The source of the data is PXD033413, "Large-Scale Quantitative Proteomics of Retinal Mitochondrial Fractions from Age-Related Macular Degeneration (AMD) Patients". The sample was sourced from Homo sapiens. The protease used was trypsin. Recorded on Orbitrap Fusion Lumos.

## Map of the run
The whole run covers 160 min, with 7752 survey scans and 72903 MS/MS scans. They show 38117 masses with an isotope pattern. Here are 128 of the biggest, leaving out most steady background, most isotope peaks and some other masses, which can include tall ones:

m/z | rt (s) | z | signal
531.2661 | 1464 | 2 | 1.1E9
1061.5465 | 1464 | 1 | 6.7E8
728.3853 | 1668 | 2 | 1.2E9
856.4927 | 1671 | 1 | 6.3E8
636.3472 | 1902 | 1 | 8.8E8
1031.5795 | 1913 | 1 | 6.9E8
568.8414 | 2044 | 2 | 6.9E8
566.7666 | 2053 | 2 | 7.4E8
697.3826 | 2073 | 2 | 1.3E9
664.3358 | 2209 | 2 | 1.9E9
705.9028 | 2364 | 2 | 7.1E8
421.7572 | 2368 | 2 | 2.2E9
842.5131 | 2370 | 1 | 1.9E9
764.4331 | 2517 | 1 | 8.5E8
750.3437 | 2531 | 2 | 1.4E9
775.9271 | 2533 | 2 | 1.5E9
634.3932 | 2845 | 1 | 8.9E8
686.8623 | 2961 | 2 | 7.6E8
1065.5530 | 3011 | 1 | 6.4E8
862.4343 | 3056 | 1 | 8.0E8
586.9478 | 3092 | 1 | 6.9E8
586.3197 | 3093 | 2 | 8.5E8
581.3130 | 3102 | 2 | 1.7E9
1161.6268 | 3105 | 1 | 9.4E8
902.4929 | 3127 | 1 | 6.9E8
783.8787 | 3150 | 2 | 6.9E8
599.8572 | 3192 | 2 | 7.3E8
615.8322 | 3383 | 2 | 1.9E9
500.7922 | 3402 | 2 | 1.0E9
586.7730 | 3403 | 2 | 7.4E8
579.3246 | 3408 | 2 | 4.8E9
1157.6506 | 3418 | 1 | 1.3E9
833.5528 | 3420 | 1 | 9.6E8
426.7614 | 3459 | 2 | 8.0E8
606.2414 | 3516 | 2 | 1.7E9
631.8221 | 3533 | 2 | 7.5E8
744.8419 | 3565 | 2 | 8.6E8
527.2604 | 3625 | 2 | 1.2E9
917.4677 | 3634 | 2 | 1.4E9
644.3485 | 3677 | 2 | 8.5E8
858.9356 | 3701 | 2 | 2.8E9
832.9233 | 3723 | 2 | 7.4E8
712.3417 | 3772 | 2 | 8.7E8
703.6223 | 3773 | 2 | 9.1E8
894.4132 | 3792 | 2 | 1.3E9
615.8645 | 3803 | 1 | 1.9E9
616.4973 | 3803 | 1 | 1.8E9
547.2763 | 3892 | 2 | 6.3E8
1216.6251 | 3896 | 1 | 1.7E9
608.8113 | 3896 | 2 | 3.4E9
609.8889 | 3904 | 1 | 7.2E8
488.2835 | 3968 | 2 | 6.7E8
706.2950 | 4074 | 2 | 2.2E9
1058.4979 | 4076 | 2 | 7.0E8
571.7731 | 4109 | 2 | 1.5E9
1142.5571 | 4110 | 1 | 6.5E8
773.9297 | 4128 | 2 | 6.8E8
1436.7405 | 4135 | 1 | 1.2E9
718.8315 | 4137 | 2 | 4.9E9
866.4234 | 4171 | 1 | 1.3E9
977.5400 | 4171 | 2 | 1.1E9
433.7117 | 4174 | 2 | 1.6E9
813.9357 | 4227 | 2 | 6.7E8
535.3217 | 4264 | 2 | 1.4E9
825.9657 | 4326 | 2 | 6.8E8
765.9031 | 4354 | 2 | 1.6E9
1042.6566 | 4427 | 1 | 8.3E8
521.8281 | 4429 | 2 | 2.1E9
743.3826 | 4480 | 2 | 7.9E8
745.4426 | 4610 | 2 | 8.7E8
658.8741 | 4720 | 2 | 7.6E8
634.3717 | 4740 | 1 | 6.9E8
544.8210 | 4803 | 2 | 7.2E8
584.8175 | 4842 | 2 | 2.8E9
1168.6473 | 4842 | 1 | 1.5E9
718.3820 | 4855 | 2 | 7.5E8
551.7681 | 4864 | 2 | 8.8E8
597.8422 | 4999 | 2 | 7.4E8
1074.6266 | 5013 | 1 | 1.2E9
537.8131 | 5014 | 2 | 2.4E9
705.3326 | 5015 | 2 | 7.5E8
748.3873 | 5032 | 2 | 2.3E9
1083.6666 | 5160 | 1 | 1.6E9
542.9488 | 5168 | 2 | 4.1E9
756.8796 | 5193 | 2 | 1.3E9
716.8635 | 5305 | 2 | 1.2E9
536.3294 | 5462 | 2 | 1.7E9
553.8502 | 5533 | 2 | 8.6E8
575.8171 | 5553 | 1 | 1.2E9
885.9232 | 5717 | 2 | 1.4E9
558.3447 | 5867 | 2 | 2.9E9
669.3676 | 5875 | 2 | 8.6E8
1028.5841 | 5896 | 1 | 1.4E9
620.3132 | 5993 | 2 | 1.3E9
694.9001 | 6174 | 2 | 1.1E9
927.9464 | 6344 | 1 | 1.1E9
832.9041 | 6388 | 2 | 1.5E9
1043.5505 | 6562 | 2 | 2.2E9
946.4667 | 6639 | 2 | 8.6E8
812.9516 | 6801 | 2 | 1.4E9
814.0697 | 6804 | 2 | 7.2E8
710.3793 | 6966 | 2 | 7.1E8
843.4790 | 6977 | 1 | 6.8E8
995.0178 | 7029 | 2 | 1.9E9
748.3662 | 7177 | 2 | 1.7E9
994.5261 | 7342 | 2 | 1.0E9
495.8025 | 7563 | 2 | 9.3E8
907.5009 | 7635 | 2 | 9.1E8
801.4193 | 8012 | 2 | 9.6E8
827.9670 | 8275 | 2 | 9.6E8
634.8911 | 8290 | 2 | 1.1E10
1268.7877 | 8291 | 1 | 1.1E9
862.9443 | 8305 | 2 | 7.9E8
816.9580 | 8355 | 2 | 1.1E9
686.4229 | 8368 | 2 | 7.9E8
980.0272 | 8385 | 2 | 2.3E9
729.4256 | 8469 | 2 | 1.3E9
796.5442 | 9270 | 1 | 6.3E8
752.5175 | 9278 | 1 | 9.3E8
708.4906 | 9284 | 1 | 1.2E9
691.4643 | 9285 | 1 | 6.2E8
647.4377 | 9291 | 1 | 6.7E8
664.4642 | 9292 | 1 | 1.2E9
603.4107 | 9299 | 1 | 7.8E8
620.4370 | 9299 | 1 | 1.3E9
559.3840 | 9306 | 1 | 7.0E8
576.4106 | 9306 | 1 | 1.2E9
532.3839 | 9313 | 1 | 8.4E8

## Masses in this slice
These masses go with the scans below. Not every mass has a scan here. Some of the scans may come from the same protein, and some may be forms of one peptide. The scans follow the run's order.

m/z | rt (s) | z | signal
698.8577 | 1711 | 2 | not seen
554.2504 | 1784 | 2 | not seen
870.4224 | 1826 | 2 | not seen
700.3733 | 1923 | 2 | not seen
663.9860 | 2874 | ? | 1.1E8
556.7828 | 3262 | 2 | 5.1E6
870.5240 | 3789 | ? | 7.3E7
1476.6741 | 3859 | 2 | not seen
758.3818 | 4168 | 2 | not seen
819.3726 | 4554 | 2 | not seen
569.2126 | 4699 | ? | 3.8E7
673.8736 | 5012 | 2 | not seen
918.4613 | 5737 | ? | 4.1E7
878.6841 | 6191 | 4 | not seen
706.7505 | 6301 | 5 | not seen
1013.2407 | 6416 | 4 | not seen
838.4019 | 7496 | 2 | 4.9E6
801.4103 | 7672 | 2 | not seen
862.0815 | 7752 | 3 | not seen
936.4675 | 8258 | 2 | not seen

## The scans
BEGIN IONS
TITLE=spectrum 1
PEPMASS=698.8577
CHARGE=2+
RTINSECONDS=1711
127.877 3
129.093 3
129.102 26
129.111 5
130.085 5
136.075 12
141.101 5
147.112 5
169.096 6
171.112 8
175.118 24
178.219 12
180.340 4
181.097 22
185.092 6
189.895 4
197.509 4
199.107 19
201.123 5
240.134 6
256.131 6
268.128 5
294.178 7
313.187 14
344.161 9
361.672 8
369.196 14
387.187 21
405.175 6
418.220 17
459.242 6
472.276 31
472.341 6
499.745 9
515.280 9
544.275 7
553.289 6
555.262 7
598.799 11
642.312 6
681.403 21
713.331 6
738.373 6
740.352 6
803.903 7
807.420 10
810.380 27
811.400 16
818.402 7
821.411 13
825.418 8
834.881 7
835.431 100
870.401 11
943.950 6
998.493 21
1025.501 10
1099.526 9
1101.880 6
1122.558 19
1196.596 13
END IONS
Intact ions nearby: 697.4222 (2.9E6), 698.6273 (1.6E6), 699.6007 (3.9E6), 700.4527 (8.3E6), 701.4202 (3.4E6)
Proposed peptide: LSPTYPAAHHFR
Chance of being right: 99%
What each peak is: y1 (175.118), y3 (459.242), y6 (738.373), y7 (835.431), y7++ (418.220), y8 (998.493), y8++ (499.745), y9 (1099.526), y10 (1196.596), y10++ (598.799), y11++ (642.312), b2 (201.123), y7-NH3 (818.402), b5-H2O (544.275), int PAA (240.134), imm(Y) (136.075)

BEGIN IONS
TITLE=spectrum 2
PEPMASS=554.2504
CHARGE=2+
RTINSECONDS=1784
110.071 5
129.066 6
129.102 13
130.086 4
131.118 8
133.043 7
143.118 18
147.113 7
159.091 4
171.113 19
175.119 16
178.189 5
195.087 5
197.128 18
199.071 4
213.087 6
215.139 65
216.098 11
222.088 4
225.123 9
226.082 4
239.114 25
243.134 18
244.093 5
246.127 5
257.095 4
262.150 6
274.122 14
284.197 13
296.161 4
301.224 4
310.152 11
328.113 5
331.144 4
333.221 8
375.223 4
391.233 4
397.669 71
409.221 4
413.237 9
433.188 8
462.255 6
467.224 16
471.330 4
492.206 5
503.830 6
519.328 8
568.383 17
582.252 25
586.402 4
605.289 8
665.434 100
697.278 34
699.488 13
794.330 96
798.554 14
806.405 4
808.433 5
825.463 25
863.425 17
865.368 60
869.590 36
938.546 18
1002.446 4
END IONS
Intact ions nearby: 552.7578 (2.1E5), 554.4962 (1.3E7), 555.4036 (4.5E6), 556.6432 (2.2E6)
Proposed peptide: EIAPDDYER
Chance of being right: 99%
What each peak is: y1 (175.119), y3 (467.224), y4 (582.252), y5 (697.278), y6 (794.330), y6++ (397.669), y7 (865.368), y7++ (433.188), b2 (243.134), b2-H2O (225.123), b3-H2O (296.161), a2 (215.139), int PD (213.087), int PDD (328.113)
Likely co-fragmented peptide: AVLC[+57.0215]PPPVKK (2+, m/z 554.83): y1 (147.113), b2 (171.113), b3 (284.197), y4 (471.330), y5 (568.383), y6 (665.434), y7 (825.463), y8 (938.546)

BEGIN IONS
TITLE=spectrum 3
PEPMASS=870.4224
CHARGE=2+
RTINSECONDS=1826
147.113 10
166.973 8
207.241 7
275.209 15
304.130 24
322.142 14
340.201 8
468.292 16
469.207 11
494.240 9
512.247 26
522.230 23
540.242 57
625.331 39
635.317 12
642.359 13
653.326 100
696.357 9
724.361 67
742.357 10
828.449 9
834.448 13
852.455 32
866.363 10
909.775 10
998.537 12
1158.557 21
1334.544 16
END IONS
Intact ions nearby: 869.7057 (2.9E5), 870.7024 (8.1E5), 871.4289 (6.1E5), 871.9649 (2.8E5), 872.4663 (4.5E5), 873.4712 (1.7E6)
Proposed peptide: ASYFIC[+57.0215]HDQETIKK
Chance of being right: 90%
What each peak is: y1 (147.113), y2 (275.209), y8 (998.537), y9 (1158.557), b3 (322.142), b4 (469.207), b3-H2O (304.130), b11-H2O (1334.544)

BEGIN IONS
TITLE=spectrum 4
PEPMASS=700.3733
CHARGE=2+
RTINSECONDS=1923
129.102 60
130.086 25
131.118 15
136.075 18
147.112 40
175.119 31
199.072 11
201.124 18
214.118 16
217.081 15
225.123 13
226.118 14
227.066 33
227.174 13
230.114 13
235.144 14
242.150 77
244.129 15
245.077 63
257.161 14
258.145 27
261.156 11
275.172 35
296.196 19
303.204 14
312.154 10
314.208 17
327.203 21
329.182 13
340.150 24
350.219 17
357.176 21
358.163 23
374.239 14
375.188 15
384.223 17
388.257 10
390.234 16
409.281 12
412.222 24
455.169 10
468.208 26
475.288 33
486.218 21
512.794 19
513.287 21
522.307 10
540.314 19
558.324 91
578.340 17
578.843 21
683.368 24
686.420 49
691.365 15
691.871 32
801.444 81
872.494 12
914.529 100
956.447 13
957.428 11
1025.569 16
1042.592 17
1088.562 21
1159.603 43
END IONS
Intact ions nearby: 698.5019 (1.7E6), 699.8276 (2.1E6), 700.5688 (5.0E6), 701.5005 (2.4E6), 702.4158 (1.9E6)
Proposed peptide: EDLQLDKPASGVK
Chance of being right: 99%
What each peak is: y1 (147.112), y3 (303.204), y4 (390.234), y6 (558.324), y7 (686.420), y8 (801.444), y9 (914.529), y10 (1042.592), y11++ (578.340), b2 (245.077), b3 (358.163), b4 (486.218), y1-H2O (129.102), y1-NH3 (130.086), y6-H2O (540.314), y10-NH3 (1025.569), y10-H2O++ (512.794), y10-NH3++ (513.287), b2-H2O (227.066), b3-H2O (340.150), b4-H2O (468.208), a2 (217.081), precursor-H2O++ (691.365), int LQ (242.150), int DK (244.129), int DLQ (357.176), int KPAS (384.223), y11++ M+1 (578.843)

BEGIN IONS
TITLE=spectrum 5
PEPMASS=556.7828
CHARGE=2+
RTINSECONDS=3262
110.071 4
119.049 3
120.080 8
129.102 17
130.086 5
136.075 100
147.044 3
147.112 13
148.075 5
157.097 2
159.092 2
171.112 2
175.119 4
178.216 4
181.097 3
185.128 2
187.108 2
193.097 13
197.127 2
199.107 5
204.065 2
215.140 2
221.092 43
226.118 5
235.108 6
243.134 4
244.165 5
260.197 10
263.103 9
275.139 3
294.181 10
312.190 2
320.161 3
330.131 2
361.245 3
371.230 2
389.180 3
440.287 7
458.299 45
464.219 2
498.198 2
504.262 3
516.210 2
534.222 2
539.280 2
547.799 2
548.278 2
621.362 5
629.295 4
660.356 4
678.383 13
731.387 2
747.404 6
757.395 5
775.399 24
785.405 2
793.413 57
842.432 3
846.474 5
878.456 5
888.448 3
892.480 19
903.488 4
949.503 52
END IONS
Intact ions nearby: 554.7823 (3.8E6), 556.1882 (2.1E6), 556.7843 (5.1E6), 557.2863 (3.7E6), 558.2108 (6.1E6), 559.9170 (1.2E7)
Proposed peptide: YGVS[+27.9949]GYPTLK
Chance of being right: 90%
What each peak is: y1 (147.112), y2 (260.197), y3 (361.245), y4 (458.299), y5 (621.362), y6 (678.383), y7 (793.413), y8 (892.480), y9 (949.503), b2 (221.092), b3 (320.161), y1-H2O (129.102), y1-NH3 (130.086), y4-H2O (440.287), y7-H2O (775.399), a2 (193.097), precursor-NH3++ (548.278), int GV (157.097), int PT-CO (171.112), int PT-H2O (181.097), int TL-H2O (197.127), int PT (199.107), int TL (215.140), int PTL-H2O (294.181), int PTL (312.190), imm(Y) (136.075)

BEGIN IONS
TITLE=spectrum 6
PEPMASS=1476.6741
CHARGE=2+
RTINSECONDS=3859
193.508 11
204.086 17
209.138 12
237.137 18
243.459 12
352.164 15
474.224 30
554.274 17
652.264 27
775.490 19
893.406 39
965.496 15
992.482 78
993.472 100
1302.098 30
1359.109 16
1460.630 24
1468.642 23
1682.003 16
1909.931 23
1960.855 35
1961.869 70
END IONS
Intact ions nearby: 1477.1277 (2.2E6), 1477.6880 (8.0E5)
Proposed peptide: HVN[+0.9840]GQDQIVPGLYAC[+57.0215]GEAAC[+57.0215]ASVHGANR
Chance of being right: 60%
What each peak is: y5 (554.274), y19 (1960.855), b2 (237.137), b3 (352.164), b6 (652.264), b8 (893.406), b9 (992.482), a2 (209.138), y19 M+1 (1961.869)

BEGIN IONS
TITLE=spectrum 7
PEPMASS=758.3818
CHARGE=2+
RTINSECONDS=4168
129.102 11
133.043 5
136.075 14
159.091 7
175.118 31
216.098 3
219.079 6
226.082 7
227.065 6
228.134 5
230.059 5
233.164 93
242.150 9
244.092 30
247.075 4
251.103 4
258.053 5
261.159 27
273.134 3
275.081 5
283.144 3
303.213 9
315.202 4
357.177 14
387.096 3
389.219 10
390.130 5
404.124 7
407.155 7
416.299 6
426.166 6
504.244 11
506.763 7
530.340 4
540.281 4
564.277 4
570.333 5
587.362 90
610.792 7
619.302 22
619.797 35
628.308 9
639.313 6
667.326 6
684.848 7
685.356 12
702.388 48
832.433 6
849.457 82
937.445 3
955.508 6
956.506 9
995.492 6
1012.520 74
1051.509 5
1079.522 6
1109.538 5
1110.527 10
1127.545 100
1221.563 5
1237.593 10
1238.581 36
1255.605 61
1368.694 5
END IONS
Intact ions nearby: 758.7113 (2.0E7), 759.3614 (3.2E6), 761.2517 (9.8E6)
Proposed peptide: FLQDYFDGNLKR
Chance of being right: 99%
What each peak is: y1 (175.118), y2 (303.213), y3 (416.299), y4 (530.340), y5 (587.362), y6 (702.388), y7 (849.457), y8 (1012.520), y8++ (506.763), y9 (1127.545), y9++ (564.277), y10 (1255.605), y10++ (628.308), y11 (1368.694), y11++ (684.848), b2 (261.159), b3 (389.219), b4 (504.244), y5-NH3 (570.333), y6-NH3 (685.356), y7-NH3 (832.433), y8-NH3 (995.492), y9-H2O (1109.538), y9-NH3 (1110.527), y10-H2O (1237.593), y10-NH3 (1238.581), y10-H2O++ (619.302), y10-NH3++ (619.797), a2 (233.164), int QD-CO (216.098), int NL (228.134), int LQ (242.150), int QD (244.092), int LQD (357.177), int QDY (407.155), int DYF (426.166), imm(Y) (136.075)

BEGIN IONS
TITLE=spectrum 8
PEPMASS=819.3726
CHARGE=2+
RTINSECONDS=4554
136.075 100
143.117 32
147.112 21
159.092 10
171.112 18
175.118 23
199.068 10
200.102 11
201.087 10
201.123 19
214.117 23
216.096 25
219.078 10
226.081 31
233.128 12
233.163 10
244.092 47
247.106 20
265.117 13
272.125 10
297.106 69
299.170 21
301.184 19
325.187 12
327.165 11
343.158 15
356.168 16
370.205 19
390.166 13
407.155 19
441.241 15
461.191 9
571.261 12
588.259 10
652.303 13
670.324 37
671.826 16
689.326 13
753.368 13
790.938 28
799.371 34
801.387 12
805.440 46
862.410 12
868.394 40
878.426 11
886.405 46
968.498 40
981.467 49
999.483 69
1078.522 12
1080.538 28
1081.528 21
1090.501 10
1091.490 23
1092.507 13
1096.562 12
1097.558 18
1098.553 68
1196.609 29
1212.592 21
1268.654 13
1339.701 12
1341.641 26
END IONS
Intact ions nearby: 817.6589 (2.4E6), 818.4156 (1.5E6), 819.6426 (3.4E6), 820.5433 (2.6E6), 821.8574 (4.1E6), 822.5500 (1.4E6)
Proposed peptide: FAHTNVESLVNEYD
Chance of being right: 99%
What each peak is: y2 (297.106), b3 (356.168), b5 (571.261), b6 (670.324), b7 (799.371), b8 (886.405), b9 (999.483), b10 (1098.553), b11 (1212.592), b12 (1341.641), b8-H2O (868.394), b9-H2O (981.467), b10-H2O (1080.538), b10-NH3 (1081.528), int SL (201.123), int NV (214.117), int TN (216.096), int NE-H2O (226.081), int NE (244.092), int NVE (343.158), int NEY (407.155), imm(Y) (136.075)

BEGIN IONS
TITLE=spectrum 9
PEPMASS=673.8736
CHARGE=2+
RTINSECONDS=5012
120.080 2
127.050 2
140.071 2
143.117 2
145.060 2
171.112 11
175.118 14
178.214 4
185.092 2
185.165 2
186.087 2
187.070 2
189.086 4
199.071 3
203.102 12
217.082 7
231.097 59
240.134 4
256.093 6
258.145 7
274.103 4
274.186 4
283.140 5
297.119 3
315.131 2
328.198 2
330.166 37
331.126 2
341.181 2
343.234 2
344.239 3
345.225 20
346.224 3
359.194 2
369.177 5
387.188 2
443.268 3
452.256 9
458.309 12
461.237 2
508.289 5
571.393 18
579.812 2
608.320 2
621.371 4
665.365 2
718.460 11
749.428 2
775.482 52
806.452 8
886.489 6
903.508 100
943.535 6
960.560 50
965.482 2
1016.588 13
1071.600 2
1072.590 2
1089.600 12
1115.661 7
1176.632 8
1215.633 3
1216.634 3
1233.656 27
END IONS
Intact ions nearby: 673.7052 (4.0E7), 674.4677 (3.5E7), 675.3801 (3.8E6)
Proposed peptide: IGSEGQGFLIAVR
Chance of being right: 99%
What each peak is: y1 (175.118), y2 (274.186), y3 (345.225), y4 (458.309), y5 (571.393), y6 (718.460), y7 (775.482), y9 (960.560), y10 (1089.600), y11 (1176.632), y12 (1233.656), b2 (171.112), b3 (258.145), b4 (387.188), y3-NH3 (328.198), y9-NH3 (943.535), y10-H2O (1071.600), y11-H2O++ (579.812), y12-H2O (1215.633), y12-NH3 (1216.634), y12-H2O++ (608.320), b3-H2O (240.134), b4-H2O (369.177), a2 (143.117), a4 (359.194), precursor-NH3++ (665.365), int GS-H2O (127.050), int GS (145.060), int GQ (186.087), int EG (187.070), int SE-CO (189.086), int SE-H2O (199.071), int SE (217.082), int GSE-H2O (256.093), int GSE (274.103), int EGQ-H2O (297.119), int EGQ (315.131), int GSEG (331.126), imm(F) (120.080)
Likely co-fragmented peptide: TEVLPGQLGYLR (2+, m/z 673.38): b2 (231.097), b3 (330.166), y4 (508.289), y5 (621.371), y6 (749.428), y7 (806.452), y8 (903.508), y9 (1016.588), y10 (1115.661)

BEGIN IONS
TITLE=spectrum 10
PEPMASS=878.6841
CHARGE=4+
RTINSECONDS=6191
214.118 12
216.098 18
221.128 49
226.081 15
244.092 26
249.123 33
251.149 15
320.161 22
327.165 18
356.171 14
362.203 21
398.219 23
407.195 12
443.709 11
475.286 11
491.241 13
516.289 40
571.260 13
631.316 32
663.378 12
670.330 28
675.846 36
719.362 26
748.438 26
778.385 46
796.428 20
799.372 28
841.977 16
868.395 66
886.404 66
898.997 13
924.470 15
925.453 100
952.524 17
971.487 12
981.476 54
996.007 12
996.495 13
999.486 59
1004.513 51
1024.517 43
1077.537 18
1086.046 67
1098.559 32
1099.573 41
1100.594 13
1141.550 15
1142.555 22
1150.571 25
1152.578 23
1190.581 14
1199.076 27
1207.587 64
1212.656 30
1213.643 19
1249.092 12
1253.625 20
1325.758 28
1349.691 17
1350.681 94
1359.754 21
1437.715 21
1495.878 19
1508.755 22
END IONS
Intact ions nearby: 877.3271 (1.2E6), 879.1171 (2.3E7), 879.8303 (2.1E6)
Proposed peptide: FAHTNVESLVNEYD[-18.0106]DNGEGIILFRPSHLTNK
Chance of being right: 40%
Competing matches: FAHTNVESLVNEYDD[-18.0106]NGEGIILFRPSHLTNK, 40%; FAHTNVESLVNEYDDNGE[-18.0106]GIILFRPSHLTNK, 5%
What each peak is, taking the likeliest candidate: y3 (362.203), y4 (475.286), y7 (796.428), y8 (952.524), y11 (1325.758), y13 (1495.878), y13++ (748.438), y18++ (1004.513), y19++ (1086.046), y20++ (1150.571), y21++ (1207.587), b3 (356.171), b5 (571.260), b6 (670.330), b7 (799.372), b8 (886.404), b8++ (443.709), b9 (999.486), b10 (1098.559), y18-NH3++ (996.007), y19-NH3++ (1077.537), y21-NH3++ (1199.076), b8-H2O (868.395), b9-H2O (981.476), b9-H2O++ (491.241), a9 (971.487), int NV (214.118), int TN (216.098), int NE-H2O (226.081), int NE (244.092), int HL (251.149)

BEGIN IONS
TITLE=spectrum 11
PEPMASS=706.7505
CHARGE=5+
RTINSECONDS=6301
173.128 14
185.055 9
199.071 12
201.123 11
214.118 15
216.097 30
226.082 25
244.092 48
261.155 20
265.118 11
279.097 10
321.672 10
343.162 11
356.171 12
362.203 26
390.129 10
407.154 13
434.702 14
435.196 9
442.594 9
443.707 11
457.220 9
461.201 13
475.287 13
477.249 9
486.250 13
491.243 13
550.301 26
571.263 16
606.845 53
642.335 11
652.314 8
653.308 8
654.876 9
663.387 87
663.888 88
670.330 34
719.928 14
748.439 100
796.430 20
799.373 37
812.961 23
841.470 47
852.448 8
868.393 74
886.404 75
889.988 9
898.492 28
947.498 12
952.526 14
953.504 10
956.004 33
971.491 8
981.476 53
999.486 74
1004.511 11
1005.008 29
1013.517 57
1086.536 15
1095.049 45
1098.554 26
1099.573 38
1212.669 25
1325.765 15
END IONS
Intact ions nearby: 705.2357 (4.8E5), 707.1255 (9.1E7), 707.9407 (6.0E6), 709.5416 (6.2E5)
Against scan 8, this peptide measures about 1891.99 Da heavier. Recurring here: scan 8's b3, b5, b6, b7, b8, b9 and b10.
Proposed peptide: FAHTNVESLVNEYDDNGEGIILFRPSHLTNK
Chance of being right: 99%
What each peak is: y2 (261.155), y3 (362.203), y4 (475.287), y7 (796.430), y8 (952.526), y9++ (550.301), y10++ (606.845), y11 (1325.765), y11++ (663.387), y11+++ (442.594), y12++ (719.928), y13++ (748.439), y14++ (812.961), y15++ (841.470), y16++ (898.492), y17++ (956.004), y18++ (1013.517), y19++ (1095.049), b3 (356.171), b4 (457.220), b5 (571.263), b6 (670.330), b7 (799.373), b8 (886.404), b8++ (443.707), b9 (999.486), b10 (1098.554), y11-NH3++ (654.876), y17-NH3++ (947.498), y18-H2O++ (1004.511), y18-NH3++ (1005.008), y19-NH3++ (1086.536), b6-H2O (652.314), b6-NH3 (653.308), b8-H2O (868.393), b8-H2O++ (434.702), b8-NH3++ (435.196), b9-H2O (981.476), b9-H2O++ (491.243), a6 (642.335), a9 (971.491), int SL-CO (173.128), int SL (201.123), int NV (214.118), int TN (216.097), int NE-H2O (226.082), int NE (244.092), int YD (279.097), int NVE (343.162), int NEY (407.154), y11++ M+1 (663.888)

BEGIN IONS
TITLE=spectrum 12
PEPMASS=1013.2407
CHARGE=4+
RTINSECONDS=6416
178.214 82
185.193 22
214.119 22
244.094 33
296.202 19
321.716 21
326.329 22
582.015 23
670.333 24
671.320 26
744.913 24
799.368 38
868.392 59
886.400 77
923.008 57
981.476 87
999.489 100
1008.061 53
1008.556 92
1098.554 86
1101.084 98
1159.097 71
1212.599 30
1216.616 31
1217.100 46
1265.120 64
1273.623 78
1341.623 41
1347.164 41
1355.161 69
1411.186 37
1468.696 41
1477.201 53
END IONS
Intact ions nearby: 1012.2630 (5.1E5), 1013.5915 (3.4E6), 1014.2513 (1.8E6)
Proposed peptide: FAHTNVESLVNEYDDN[+0.9840]GEGIILFRPSHLTNKFEDK
Chance of being right: 40%
What each peak is: y15++ (923.008), y17++ (1008.061), y19++ (1101.084), y22++ (1273.623), y23++ (1355.161), b6 (670.333), b7 (799.368), b8 (886.400), b9 (999.489), b10 (1098.554), b11 (1212.599), b12 (1341.623), b12++ (671.320), y22-NH3++ (1265.120), y24-NH3++ (1411.186), b8-H2O (868.392), b9-H2O (981.476), int NV (214.119), int NE (244.094), y17++ M+1 (1008.556)

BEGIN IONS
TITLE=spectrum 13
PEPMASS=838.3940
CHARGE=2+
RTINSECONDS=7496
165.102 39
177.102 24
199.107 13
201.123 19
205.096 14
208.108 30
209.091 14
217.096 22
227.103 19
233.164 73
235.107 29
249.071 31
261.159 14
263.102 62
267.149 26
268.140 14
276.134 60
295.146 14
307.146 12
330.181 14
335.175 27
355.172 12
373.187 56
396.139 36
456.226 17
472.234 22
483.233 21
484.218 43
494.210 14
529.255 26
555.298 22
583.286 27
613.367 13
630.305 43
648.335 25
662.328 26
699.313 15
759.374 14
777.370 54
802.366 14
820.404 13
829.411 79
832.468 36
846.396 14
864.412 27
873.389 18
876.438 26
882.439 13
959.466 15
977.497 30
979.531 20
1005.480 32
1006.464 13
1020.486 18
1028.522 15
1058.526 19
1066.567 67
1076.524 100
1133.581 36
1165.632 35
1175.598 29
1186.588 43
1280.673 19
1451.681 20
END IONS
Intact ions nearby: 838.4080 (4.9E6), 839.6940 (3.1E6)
Proposed peptide: FISDKDASIVGFFDD
Chance of being right: 99%
What each peak is: y2 (249.071), y3 (396.139), b2 (261.159), b7 (777.370), b8 (864.412), b9 (977.497), b11 (1133.581), b12 (1280.673), y13-H2O++ (699.313), b3-H2O (330.181), b7-H2O (759.374), b8-H2O (846.396), b9-H2O (959.466), a2 (233.164)

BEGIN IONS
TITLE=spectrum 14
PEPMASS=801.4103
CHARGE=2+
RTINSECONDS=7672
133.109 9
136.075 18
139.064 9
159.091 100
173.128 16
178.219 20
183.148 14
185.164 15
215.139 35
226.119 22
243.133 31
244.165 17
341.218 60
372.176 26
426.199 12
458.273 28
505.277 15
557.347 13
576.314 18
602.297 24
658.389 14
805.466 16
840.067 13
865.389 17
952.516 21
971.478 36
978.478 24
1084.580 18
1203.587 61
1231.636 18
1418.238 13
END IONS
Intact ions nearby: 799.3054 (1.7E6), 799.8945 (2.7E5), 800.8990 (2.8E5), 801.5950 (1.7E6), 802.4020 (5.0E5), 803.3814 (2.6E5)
Proposed peptide: VLWPQLC[+57.0215]EALNMK
Chance of being right: 90%
What each peak is: y4 (505.277), y5 (576.314), y7 (865.389), y8 (978.478), y10 (1203.587), y10++ (602.297), a2 (185.164), imm(W) (159.091)

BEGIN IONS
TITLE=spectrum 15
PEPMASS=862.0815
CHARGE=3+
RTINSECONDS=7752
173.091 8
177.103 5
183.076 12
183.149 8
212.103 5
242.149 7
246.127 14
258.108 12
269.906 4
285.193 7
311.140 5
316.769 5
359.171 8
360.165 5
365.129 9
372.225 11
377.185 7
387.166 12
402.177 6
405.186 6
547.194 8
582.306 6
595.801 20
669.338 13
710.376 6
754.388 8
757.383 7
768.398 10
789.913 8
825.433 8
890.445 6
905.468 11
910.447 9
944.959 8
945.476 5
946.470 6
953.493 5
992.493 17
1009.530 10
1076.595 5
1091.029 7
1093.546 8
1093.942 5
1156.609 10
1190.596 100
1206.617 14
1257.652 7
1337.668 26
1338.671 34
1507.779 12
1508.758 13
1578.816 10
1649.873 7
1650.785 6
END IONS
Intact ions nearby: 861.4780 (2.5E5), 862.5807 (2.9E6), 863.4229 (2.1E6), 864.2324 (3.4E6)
Proposed peptide: EAGFC[+57.0215]IQEAAGLFPTSHSVLYMR
Chance of being right: 99%
What each peak is: y4 (582.306), y6 (768.398), y7 (905.468), y8 (992.493), y9 (1093.546), y10 (1190.596), y10++ (595.801), y11 (1337.668), y11++ (669.338), y13 (1507.779), y13++ (754.388), y14 (1578.816), y14++ (789.913), y15 (1649.873), y15++ (825.433), b3 (258.108), y17-H2O++ (944.959), y17-NH3++ (945.476), b2-H2O (183.076), b4-H2O (387.166), b5-H2O (547.194), a2 (173.091), int IQ (242.149), int GFC[+57.0215] (365.129), y11 M+1 (1338.671)

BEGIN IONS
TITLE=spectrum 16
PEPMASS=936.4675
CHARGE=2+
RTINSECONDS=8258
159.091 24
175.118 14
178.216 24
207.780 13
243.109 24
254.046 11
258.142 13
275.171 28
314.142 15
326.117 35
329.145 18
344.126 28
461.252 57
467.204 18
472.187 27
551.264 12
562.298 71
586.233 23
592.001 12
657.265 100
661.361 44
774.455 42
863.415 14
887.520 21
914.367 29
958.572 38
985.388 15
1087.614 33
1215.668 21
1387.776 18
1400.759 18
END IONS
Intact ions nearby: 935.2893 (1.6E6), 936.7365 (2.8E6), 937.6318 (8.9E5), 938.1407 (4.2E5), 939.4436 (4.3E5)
Proposed peptide: C[+39.9949]SLQNAQEALIVTWQK
Chance of being right: 70%
What each peak is: y2 (275.171), y3 (461.252), y4 (562.298), y5 (661.361), y6 (774.455), y7 (887.520), y8 (958.572), y9 (1087.614), y10 (1215.668), y12 (1400.759), b3 (344.126), b4 (472.187), b5 (586.233), b6 (657.265), b8 (914.367), b9 (985.388), y2-NH3 (258.142), b3-H2O (326.117), int QN (243.109), int AQE (329.145), imm(W) (159.091)

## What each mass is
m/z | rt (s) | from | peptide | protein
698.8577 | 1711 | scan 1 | LSPTYPAAHHFR | SMPD2
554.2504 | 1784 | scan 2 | EIAPDDYER | ATP11C
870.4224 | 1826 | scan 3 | ASYFIC[+57.0215]HDQETIKK | PGM2
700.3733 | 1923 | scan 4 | EDLQLDKPASGVK | GTF2I
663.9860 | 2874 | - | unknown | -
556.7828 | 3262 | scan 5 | YGVS[+27.9949]GYPTLK | PDIA3
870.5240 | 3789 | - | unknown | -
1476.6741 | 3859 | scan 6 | HVN[+0.9840]GQDQIVPGLYAC[+57.0215]GEAAC[+57.0215]ASVHGANR (uncertain) | SDHA, if the peptide is right
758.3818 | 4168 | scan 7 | FLQDYFDGNLKR | PDIA3
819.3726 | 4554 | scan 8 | FAHTNVESLVNEYD | PDIA3
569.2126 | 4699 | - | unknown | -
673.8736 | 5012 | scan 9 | IGSEGQGFLIAVR | ACAD8
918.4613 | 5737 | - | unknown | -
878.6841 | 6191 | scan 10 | FAHTNVESLVNEYD[-18.0106]DNGEGIILFRPSHLTNK (site uncertain) | PDIA3
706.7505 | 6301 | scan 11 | FAHTNVESLVNEYDDNGEGIILFRPSHLTNK | PDIA3
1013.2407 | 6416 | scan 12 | FAHTNVESLVNEYDDN[+0.9840]GEGIILFRPSHLTNKFEDK (only a guess) | PDIA3, if the peptide is right
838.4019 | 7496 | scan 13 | FISDKDASIVGFFDD | PDIA3
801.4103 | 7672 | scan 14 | VLWPQLC[+57.0215]EALNMK | STAT5A (or a close relative)
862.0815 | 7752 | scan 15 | EAGFC[+57.0215]IQEAAGLFPTSHSVLYMR | TTC7A
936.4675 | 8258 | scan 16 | C[+39.9949]SLQNAQEALIVTWQK (uncertain) | CD200, if the peptide is right

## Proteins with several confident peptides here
- Scans 5, 7, 8, 10, 11 and 13: 5 peptides of Protein disulfide-isomerase A3 (PDIA3, P30101). These scans cover residues 95-104, 148-162, 184-214 and 352-363 of its 505 residues. Scan 12 may belong here too.